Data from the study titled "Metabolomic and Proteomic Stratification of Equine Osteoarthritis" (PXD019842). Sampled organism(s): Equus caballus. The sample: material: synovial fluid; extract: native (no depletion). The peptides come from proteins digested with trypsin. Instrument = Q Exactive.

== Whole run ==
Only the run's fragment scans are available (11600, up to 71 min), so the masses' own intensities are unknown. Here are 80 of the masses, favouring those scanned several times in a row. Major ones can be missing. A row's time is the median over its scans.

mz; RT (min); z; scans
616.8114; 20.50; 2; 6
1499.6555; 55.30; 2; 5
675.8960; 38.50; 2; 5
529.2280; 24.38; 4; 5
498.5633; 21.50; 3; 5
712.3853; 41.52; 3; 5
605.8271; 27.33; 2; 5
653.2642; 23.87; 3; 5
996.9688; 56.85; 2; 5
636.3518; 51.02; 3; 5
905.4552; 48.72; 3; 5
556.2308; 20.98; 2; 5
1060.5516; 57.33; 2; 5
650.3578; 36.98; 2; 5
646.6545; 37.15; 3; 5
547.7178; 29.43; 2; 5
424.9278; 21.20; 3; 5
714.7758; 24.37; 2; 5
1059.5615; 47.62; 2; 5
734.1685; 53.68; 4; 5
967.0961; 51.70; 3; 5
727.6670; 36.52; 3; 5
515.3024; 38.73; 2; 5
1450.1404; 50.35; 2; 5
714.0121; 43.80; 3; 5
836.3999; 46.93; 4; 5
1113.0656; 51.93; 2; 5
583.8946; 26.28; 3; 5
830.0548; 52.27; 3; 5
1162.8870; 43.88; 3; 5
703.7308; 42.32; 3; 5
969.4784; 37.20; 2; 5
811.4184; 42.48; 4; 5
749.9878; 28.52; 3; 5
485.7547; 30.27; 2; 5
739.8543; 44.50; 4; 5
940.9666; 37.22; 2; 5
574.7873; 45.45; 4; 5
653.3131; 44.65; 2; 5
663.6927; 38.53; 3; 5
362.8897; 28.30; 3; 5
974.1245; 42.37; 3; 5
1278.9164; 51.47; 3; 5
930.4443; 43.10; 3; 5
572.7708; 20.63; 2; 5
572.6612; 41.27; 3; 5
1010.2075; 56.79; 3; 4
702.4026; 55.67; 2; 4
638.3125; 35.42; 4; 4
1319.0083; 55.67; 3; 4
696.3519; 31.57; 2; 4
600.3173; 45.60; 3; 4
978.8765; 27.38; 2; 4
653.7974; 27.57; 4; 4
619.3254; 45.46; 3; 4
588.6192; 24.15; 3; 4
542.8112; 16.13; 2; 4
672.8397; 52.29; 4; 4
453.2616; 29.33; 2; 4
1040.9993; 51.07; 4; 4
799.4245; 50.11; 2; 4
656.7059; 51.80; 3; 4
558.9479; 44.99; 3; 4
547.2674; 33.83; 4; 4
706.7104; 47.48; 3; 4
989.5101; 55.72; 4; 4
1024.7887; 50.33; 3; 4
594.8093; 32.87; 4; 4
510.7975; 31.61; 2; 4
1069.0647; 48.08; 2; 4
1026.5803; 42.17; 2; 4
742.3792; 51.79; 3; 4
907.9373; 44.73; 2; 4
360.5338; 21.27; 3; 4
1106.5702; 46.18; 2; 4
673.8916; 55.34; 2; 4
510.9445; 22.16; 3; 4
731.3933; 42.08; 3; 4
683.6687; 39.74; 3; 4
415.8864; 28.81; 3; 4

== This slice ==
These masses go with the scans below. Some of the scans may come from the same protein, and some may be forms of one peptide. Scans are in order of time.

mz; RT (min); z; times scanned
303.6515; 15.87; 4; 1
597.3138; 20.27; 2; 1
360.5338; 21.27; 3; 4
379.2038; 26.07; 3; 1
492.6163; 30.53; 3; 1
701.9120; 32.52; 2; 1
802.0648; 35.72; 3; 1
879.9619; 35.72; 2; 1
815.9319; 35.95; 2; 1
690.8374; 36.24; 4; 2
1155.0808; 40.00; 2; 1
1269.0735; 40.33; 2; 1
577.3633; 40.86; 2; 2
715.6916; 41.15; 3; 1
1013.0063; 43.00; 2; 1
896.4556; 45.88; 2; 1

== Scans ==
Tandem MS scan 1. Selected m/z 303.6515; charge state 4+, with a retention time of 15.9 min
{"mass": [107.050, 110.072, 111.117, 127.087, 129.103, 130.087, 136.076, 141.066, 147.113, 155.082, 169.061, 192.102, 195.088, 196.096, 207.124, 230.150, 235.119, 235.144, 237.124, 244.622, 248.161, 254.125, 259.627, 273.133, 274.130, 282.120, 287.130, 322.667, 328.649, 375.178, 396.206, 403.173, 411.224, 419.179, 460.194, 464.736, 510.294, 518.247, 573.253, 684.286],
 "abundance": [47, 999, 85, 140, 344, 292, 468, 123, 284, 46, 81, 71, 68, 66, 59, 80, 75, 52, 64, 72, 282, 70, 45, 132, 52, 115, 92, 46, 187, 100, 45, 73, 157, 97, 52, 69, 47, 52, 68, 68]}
Leading candidate: EGPHGSHVYTK [0.99]
Peak identities: immonium H 110.072; GP-CO internal 127.087; y1-H2O 129.103; y1-NH3 130.087; immonium Y 136.076; y1 147.113; GP internal 155.082; b2-H2O 169.061; HG internal 195.088; PH-CO internal 207.124; y2-H2O 230.150; PH internal 235.119; y2 248.161; HGS internal 282.120; y7^2+ 396.206; b4-H2O 403.173; y3 411.224; HGSH internal 419.179; b5-H2O 460.194; y8^2+ 464.736; y4 510.294; b7-H2O 684.286

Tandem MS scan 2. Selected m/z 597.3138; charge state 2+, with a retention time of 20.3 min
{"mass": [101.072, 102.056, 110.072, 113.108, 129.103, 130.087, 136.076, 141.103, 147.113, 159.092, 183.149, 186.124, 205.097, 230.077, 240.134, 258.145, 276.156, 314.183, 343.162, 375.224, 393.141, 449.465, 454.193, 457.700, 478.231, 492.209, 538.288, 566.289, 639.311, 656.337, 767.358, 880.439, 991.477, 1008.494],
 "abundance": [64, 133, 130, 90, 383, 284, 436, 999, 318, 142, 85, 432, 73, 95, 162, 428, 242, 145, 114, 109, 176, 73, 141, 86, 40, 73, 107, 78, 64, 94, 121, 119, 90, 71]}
Leading candidate: (cam)-KQINDYVEK [0.75]; K(cam)QINDYVEK [0.15]
Peak identities for the leading candidate: immonium Q 101.072; immonium E 102.056; y1-H2O 129.103; y1-NH3 130.087; immonium Y 136.076; y1 147.113; b1 186.124; ND internal 230.077; y2-H2O 258.145; y2 276.156; b2 314.183; IND internal 343.162; y3 375.224; NDY internal 393.141; NDYV internal 492.209; y4 538.288; b5-NH3 639.311; b5 656.337; y6 767.358; y7 880.439; y8-NH3 991.477; y8 1008.494

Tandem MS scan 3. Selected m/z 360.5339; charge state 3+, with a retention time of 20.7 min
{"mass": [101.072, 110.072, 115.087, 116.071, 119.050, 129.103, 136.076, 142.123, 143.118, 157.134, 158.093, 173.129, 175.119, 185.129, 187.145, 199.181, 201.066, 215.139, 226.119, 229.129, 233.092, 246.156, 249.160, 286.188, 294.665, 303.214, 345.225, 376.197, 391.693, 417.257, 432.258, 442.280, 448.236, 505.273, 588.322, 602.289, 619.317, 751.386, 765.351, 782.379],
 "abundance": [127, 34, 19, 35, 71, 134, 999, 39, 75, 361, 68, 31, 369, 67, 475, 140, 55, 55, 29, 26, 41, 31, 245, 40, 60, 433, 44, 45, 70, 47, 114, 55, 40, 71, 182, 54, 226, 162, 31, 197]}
Leading candidate: ALIYNSN(deam)KR [0.90]
Peak identities: immonium Y 136.076; a2 157.134; y1-NH3 158.093; y1 175.119; b2 185.129; y2-NH3 286.188; y2 303.214; y6^2+ 391.693; y7^2+ 448.236; y4 505.273; y5-NH3 602.289; y5 619.317; y6-NH3 765.351; y6 782.379

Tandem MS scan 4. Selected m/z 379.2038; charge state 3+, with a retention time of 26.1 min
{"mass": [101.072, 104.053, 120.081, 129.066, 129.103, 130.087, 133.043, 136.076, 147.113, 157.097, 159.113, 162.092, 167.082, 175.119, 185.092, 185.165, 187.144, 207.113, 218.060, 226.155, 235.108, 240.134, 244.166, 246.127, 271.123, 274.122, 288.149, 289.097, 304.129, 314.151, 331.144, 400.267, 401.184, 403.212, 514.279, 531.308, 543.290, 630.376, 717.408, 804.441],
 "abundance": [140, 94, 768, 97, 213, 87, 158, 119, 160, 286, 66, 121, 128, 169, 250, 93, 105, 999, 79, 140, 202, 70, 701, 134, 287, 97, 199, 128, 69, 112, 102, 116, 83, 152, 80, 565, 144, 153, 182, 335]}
Leading candidate: PSFSSVMRPK [0.99]
Peak identities: immonium M 104.053; immonium F 120.081; y1-H2O 129.103; y1-NH3 130.087; y1 147.113; a2 157.097; b2-H2O 167.082; b2 185.092; SF-CO internal 207.113; y2-H2O 226.155; SF internal 235.108; y2 244.166; MR internal 288.149; b3-H2O 314.151; y3 400.267; b4-H2O 401.184; y4-NH3 514.279; y4 531.308; y5 630.376; y6 717.408; y7 804.441

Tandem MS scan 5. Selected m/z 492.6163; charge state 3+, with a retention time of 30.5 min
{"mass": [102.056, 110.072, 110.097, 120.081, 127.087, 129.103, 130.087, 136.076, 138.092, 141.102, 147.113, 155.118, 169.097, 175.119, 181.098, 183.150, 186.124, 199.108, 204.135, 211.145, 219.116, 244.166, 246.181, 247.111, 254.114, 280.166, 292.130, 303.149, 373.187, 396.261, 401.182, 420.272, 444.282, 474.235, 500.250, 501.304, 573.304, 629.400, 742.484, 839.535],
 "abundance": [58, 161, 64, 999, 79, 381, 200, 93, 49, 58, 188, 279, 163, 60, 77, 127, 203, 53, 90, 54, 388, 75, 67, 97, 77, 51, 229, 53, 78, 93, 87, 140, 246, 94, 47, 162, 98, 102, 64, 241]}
Leading candidate: M(ox)VSGFVPLK(cam)PTVK [0.70]
Peak identities: immonium F 120.081; y1-H2O 129.103; y1-NH3 130.087; y1 147.113; PT-H2O internal 181.098; PL-CO internal 183.150; PT internal 199.108; PL internal 211.145; a2 219.116; y2 246.181; b2 247.111; SGF internal 292.130; PLK(cam) internal 396.261; y7^2+ 420.272; y4 444.282; b5-CH4SO 474.235; b6-CH4SO 573.304; y5 629.400; y6 742.484; y7 839.535

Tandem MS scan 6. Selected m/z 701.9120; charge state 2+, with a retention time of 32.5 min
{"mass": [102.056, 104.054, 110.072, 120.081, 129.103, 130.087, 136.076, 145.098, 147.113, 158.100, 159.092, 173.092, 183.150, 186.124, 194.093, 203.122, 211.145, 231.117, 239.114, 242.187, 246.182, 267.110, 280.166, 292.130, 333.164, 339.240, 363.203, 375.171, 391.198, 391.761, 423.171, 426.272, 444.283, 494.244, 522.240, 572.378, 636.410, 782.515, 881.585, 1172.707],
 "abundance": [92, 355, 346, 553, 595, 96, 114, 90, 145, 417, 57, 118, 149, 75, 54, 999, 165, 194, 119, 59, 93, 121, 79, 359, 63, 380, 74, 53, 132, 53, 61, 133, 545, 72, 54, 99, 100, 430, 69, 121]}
Leading candidate: MVSGFVPLKPTVK [0.99]
Peak identities: immonium M 104.054; immonium F 120.081; y1-H2O 129.103; y1-NH3 130.087; y1 147.113; PL-CO internal 183.150; a2 203.122; PL internal 211.145; b2 231.117; LK internal 242.187; y2 246.182; SGF internal 292.130; PLK internal 339.240; b4 375.171; VSGF internal 391.198; y7^2+ 391.761; y4-H2O 426.272; y4 444.283; a5 494.244; b5 522.240; y5 572.378; PLKPTV internal 636.410; y7 782.515; y8 881.585; y11 1172.707

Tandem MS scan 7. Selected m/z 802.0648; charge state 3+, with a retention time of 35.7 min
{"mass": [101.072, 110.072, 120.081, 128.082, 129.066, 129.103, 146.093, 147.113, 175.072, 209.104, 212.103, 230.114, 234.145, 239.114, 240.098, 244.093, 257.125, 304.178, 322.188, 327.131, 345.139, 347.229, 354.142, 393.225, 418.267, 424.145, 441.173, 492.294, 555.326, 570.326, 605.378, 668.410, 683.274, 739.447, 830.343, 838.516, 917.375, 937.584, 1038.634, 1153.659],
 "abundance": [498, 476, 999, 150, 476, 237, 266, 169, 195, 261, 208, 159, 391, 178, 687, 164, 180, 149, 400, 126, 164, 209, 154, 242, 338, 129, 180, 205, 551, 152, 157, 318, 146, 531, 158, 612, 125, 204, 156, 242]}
Leading candidate: QQNSQGGFSSTQ(deam)DTVVALHALSK [0.45]; QQNSQ(deam)GGFSSTQDTVVALHALSK [0.25]; QQN(deam)SQGGFSSTQDTVVALHALSK [0.20]
Peak identities for the leading candidate: a1 101.072; immonium H 110.072; immonium F 120.081; y1-H2O 129.103; y1 147.113; SS internal 175.072; HA internal 209.104; y2 234.145; b2-H2O 239.114; b2-NH3 240.098; b2 257.125; ALH internal 322.188; y3 347.229; b3-NH3 354.142; ALHA internal 393.225; y4 418.267; b4-NH3 441.173; y5 555.326; y6 668.410; b7-NH3 683.274; y7 739.447; b8-NH3 830.343; y8 838.516; b9-NH3 917.375; y9 937.584; y10 1038.634; y11 1153.659

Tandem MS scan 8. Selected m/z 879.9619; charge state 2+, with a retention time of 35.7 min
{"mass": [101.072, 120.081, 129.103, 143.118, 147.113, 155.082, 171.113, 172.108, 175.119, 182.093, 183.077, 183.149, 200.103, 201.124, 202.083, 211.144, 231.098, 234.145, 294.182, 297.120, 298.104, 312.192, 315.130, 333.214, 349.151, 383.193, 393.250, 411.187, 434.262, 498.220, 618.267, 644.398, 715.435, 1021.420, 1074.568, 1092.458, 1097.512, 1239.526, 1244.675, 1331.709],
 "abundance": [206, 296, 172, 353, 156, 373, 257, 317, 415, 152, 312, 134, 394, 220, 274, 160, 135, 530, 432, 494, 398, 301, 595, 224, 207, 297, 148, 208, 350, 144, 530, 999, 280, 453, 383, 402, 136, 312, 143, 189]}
Leading candidate: QADLSGITEEAPLTVSK [0.99]
Peak identities: a1 101.072; y1-H2O 129.103; y1 147.113; a2 172.108; b2-H2O 182.093; b2-NH3 183.077; PL-CO internal 183.149; b2 200.103; LS internal 201.124; PL internal 211.144; TE internal 231.098; y2 234.145; PLT-H2O internal 294.182; b3-H2O 297.120; b3-NH3 298.104; PLT internal 312.192; b3 315.130; y3 333.214; b4-NH3 411.187; y4 434.262; b5-NH3 498.220; y6 644.398; y7 715.435; y10 1074.568; b11-H2O 1097.512; y12 1244.675; y13 1331.709
Looks chimeric with: AVSNFFAGSC(cam)VPC(cam)ADR [z=2] - b2 171.113; y1 175.119; y5 618.267; y9 1021.420; y10 1092.458; y11 1239.526

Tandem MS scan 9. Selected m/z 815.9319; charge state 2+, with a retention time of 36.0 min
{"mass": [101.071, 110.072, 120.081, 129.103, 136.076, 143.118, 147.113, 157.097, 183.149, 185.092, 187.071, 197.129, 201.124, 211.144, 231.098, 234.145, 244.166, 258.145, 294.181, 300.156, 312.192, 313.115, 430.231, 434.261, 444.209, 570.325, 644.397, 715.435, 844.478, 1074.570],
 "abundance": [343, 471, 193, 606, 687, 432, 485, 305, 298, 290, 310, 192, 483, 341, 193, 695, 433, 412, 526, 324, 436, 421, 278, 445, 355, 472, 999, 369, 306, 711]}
Relative to scan 8, this peptide measures about 128.06 Da lighter. Shared peaks include that scan's y1, y2, y4, y6, y7 and y10. Moved by the same mass: scan 8's b3 to 187.071 (b2 here).
Leading candidate: ADLSGITEEAPLTVSK [0.99]
Peak identities: y1-H2O 129.103; y1 147.113; b2 187.071; y2 234.145; LSG internal 258.145; PLT-H2O internal 294.181; b3 300.156; PLT internal 312.192; y4 434.261; b5 444.209; y6 644.397; y7 715.435; y8 844.478; y10 1074.570

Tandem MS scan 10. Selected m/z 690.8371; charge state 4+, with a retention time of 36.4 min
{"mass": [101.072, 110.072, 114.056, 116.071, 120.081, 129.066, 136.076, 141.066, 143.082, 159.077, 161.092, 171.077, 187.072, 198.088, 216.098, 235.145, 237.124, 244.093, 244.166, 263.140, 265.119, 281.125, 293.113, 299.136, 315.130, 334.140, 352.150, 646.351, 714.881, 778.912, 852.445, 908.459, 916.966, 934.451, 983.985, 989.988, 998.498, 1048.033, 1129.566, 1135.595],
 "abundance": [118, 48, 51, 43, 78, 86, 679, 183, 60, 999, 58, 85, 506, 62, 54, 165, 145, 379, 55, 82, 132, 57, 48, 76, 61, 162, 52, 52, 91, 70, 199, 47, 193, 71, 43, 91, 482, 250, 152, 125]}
Leading candidate: DAGASTYVYEFQHRPSFSSVMRPK [0.99]
Peak identities: immonium Q 101.072; immonium H 110.072; immonium F 120.081; AG internal 129.066; immonium Y 136.076; a2 159.077; b2 187.072; a3 216.098; YV-CO internal 235.145; TY-CO internal 237.124; b3 244.093; y2 244.166; YV internal 263.140; TY internal 265.119; YE internal 293.113; b4 315.130; STY-H2O internal 334.140; STY internal 352.150; y11^2+ 646.351; y12^2+ 714.881; y13^2+ 778.912; y14^2+ 852.445; y15-NH3^2+ 908.459; y15^2+ 916.966; y16-NH3^2+ 989.988; y16^2+ 998.498; y17^2+ 1048.033; y18^2+ 1129.566; y10 1135.595

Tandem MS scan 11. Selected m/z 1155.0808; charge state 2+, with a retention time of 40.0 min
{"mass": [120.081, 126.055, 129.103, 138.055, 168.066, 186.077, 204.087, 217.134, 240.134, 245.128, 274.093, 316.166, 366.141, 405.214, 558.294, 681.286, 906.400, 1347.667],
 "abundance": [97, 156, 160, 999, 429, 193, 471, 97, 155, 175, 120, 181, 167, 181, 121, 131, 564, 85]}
Leading candidate: EKFPFALEVQTLPQTC(cam)EGSK [0.60]
Peak identities: immonium F 120.081; y1-H2O 129.103; b2-H2O 240.134; PFA internal 316.166; b3 405.214; PFALE internal 558.294; y6 681.286; y8 906.400; y12 1347.667

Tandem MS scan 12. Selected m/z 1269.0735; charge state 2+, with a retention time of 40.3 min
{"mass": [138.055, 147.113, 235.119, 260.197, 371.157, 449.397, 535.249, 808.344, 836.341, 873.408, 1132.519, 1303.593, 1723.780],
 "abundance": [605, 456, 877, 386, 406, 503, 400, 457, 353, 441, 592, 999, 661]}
Leading candidate: TGDPSGEGLPHWPAFDQNEGYLK, carrying a sodium ion in place of a proton (+21.982 Da) at an undetermined site [0.40]
Peak identities: y1 147.113; PH internal 235.119; y2 260.197; b4 371.157; y7 873.408; y20^2+ 1132.519; y11 1303.593; y14 1723.780

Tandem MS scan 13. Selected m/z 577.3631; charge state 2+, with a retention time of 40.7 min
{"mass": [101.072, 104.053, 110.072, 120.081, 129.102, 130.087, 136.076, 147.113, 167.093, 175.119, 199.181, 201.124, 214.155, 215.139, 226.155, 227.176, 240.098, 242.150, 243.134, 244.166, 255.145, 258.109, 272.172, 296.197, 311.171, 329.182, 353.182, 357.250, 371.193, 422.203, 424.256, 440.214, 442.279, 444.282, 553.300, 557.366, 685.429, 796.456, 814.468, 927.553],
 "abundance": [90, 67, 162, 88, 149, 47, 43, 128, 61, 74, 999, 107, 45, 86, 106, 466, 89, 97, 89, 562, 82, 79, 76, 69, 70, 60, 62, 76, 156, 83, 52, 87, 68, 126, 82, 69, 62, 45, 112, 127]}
Leading candidate: LLLQ(deam)QISLPK [0.95]
Peak identities: immonium Q 101.072; y1-H2O 129.102; y1-NH3 130.087; y1 147.113; a2 199.181; IS internal 201.124; QI-CO internal 214.155; LQ(deam)-CO internal 215.139; y2-H2O 226.155; b2 227.176; QI internal 242.150; LQ(deam) internal 243.134; y2 244.166; Q(deam)Q internal 258.109; QIS-H2O internal 311.171; QIS internal 329.182; y3 357.250; LQ(deam)Q internal 371.193; y4 444.282; y5 557.366; y6 685.429; y7-H2O 796.456; y7 814.468; y8 927.553

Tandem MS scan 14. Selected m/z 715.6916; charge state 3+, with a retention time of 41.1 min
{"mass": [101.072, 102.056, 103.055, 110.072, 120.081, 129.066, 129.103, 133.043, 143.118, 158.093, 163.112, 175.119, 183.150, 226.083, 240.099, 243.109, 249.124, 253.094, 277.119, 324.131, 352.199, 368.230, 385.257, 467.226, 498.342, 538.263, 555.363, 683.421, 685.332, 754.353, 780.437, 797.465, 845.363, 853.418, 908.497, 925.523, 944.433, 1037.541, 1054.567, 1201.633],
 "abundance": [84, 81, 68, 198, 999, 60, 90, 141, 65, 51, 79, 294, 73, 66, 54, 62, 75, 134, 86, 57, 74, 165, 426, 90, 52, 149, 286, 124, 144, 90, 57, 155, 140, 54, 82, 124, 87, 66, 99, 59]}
Leading candidate: TIHDAFC(cam)VFEQNQGLPLR [0.99]
Peak identities: immonium Q 101.072; immonium E 102.056; immonium H 110.072; immonium F 120.081; immonium C(cam) 133.043; y1-NH3 158.093; y1 175.119; QN internal 243.109; FE-CO internal 249.124; HD internal 253.094; FE internal 277.119; HDA internal 324.131; b3 352.199; y3-NH3 368.230; y3 385.257; b4 467.226; y4 498.342; b5 538.263; y5 555.363; y6 683.421; b6 685.332; y7-NH3 780.437; y7 797.465; b7 845.363; y8-NH3 908.497; y8 925.523; b8 944.433; y9-NH3 1037.541; y9 1054.567; y10 1201.633

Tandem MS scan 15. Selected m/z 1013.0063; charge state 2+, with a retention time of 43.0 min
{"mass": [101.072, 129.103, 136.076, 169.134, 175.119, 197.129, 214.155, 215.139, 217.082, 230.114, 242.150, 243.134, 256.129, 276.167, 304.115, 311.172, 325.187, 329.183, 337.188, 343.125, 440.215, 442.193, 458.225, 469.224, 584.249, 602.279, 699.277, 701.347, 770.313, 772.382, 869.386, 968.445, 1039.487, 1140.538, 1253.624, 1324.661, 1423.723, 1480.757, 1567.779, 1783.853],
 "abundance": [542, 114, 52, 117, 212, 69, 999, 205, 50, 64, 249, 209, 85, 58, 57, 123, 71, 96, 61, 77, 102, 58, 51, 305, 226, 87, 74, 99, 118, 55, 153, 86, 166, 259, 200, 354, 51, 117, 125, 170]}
Leading candidate: (cam)-AISESGVALTAVVADDYMR [0.65]
Peak identities: a1 101.072; immonium Y 136.076; y1 175.119; LT-H2O internal 197.129; a2 214.155; LT internal 215.139; SE internal 217.082; b2 242.150; SES internal 304.115; b3-H2O 311.172; b3 329.183; b4-H2O 440.215; b4 458.225; y3 469.224; y4 584.249; b6 602.279; y5 699.277; b7 701.347; y6 770.313; b8 772.382; y7 869.386; y8 968.445; y9 1039.487; y10 1140.538; y11 1253.624; y12 1324.661; y13 1423.723; y14 1480.757; y15 1567.779; y17 1783.853

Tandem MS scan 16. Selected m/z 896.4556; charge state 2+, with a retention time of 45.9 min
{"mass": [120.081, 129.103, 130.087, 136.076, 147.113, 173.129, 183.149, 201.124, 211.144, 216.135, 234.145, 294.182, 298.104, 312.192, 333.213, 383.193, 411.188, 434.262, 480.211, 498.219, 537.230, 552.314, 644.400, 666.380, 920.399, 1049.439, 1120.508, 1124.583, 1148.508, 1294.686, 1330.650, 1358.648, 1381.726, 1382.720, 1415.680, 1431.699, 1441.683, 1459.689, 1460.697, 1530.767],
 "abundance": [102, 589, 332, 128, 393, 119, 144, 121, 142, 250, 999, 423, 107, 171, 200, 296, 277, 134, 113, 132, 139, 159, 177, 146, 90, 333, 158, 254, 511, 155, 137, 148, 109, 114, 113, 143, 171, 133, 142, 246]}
Leading candidate: (cam)-MAQKGDVQKEASEVSK [0.25]; PLRDNEM(ox)FEIRIDK [0.05]
Peak identities for the leading candidate: y1-H2O 129.103; y1-NH3 130.087; y1 147.113; y2-H2O 216.135; y2 234.145; y3 333.213; b12 1330.650; a13 1431.699; b13-H2O 1441.683; b13 1459.689; b13 iso1 1460.697

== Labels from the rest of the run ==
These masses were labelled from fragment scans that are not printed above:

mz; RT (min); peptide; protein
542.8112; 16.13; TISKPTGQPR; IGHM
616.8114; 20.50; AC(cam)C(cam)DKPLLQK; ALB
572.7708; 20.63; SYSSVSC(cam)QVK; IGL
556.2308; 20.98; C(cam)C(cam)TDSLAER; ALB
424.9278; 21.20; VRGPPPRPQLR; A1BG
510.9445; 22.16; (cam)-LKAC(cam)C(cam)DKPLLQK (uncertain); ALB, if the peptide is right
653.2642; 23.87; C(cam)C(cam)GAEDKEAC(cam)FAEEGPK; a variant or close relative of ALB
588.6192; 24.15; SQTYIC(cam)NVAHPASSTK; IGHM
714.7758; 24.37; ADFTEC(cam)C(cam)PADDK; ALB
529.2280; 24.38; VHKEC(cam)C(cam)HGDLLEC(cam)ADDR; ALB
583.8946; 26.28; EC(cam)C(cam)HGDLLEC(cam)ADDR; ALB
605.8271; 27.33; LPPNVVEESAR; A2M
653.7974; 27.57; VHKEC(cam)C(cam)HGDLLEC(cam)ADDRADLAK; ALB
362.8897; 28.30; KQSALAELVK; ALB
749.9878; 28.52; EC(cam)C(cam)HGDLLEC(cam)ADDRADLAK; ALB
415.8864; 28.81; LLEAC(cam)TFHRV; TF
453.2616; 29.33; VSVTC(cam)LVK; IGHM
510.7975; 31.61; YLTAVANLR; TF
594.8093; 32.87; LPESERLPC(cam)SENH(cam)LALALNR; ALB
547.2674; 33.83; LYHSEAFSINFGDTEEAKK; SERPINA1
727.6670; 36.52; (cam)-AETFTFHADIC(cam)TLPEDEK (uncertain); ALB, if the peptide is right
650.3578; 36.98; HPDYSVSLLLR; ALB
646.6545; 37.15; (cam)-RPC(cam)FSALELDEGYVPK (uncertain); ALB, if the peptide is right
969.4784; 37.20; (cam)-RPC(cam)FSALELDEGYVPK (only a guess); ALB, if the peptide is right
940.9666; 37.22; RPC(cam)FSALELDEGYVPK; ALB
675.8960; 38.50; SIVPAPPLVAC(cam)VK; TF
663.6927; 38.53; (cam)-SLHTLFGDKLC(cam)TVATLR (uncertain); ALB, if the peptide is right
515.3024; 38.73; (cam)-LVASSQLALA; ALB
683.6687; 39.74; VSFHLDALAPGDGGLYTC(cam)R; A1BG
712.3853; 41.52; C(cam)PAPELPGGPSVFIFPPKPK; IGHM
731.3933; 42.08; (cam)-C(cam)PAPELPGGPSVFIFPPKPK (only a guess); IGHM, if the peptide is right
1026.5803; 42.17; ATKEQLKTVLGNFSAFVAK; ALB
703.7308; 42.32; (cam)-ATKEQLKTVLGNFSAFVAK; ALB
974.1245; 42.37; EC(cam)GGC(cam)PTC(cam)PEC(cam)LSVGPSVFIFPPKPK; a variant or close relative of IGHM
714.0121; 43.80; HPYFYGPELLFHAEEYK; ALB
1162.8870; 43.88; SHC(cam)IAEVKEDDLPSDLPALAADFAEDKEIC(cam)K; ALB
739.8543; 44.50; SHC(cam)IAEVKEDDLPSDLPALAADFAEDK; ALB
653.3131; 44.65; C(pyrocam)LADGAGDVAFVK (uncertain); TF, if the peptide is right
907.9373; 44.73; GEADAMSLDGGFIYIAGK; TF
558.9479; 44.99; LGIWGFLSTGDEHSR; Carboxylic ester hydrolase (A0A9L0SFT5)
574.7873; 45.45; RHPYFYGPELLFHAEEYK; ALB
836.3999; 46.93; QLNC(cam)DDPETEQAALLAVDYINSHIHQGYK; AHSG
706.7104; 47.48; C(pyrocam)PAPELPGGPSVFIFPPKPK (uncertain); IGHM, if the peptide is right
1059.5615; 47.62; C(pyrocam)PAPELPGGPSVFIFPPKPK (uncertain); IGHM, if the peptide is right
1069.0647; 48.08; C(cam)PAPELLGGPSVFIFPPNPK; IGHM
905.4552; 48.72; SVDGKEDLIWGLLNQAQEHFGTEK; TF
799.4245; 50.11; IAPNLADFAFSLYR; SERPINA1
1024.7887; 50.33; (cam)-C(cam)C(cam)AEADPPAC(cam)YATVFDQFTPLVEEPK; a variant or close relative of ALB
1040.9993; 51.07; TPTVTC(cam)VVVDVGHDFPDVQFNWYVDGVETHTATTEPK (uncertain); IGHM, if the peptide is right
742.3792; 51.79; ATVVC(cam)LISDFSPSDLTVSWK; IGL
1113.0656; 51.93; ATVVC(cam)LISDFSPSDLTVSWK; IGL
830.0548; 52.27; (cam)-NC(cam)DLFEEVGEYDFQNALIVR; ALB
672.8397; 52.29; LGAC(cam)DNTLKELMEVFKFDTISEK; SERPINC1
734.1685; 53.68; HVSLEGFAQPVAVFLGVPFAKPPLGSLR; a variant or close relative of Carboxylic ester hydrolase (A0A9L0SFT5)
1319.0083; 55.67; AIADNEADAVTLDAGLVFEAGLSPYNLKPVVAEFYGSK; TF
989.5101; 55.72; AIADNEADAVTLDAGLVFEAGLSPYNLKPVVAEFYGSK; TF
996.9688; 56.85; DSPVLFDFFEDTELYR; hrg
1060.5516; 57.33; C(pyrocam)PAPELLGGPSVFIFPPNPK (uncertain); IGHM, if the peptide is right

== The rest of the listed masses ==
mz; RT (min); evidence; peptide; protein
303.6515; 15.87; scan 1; EGPHGSHVYTK; A2M
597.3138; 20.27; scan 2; (cam)-KQINDYVEK (site uncertain); SERPINA1
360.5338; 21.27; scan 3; ALIYNSN(deam)KR; a variant or close relative of IGL
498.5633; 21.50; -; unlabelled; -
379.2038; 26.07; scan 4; PSFSSVMRPK; Carboxylic ester hydrolase (A0A9L0SFT5)
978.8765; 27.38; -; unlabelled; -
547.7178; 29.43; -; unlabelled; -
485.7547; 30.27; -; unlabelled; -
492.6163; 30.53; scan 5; M(ox)VSGFVPLK(cam)PTVK (uncertain); A2M, if the peptide is right
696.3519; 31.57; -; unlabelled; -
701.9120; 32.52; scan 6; MVSGFVPLKPTVK; A2M
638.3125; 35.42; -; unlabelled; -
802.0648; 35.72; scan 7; QQNSQGGFSSTQ(deam)DTVVALHALSK (site uncertain); A2M
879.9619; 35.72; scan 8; QADLSGITEEAPLTVSK; a variant or close relative of SERPINA1
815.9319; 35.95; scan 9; ADLSGITEEAPLTVSK; a variant or close relative of SERPINA1
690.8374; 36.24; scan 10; DAGASTYVYEFQHRPSFSSVMRPK; Carboxylic ester hydrolase (A0A9L0SFT5)
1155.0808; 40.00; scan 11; EKFPFALEVQTLPQTC(cam)EGSK (uncertain); A2M, if the peptide is right
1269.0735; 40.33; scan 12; TGDPSGEGLPHWPAFDQNEGYLK plus a sodium ion in place of a proton (+21.982 Da), site not determined (only a guess); Carboxylic ester hydrolase (A0A9L0SFT5), if the peptide is right
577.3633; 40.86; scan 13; LLLQ(deam)QISLPK; A2M
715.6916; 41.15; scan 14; TIHDAFC(cam)VFEQNQGLPLR; G6PC1
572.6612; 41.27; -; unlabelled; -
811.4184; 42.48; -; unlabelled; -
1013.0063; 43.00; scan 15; (cam)-AISESGVALTAVVADDYMR (uncertain); Carboxylic ester hydrolase (A0A9L0SFT5), if the peptide is right
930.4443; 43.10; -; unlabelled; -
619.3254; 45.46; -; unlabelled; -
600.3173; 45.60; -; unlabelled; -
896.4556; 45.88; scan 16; (cam)-MAQKGDVQKEASEVSK (only a guess); LARP7, if the peptide is right
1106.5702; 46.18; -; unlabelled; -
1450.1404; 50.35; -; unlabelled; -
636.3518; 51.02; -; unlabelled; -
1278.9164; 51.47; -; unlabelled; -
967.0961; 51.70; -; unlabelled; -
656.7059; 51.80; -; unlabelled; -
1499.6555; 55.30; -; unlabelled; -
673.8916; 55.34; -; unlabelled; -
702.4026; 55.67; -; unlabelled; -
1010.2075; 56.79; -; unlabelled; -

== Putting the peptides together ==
- Scans 1, 6, 7 and 13: 4 peptides of Alpha-2-macroglobulin (A2M, F6RI47). These scans cover residues 1140-1150, 1244-1266, 1300-1309 and 1387-1399 of its 1476 residues. Scans 5 and 11 may belong here too.
- Scans 2, 8 and 9: 3 peptides of Serpin family A member 1 (SERPINA1, F7CYP1) or of its close relatives.
- Scans 4 and 10: 2 peptides of Carboxylic ester hydrolase (LOC100050685, A0A9L0SFT5). These scans cover residues 425-448 of its 550 residues. Scans 12 and 15 may belong here too.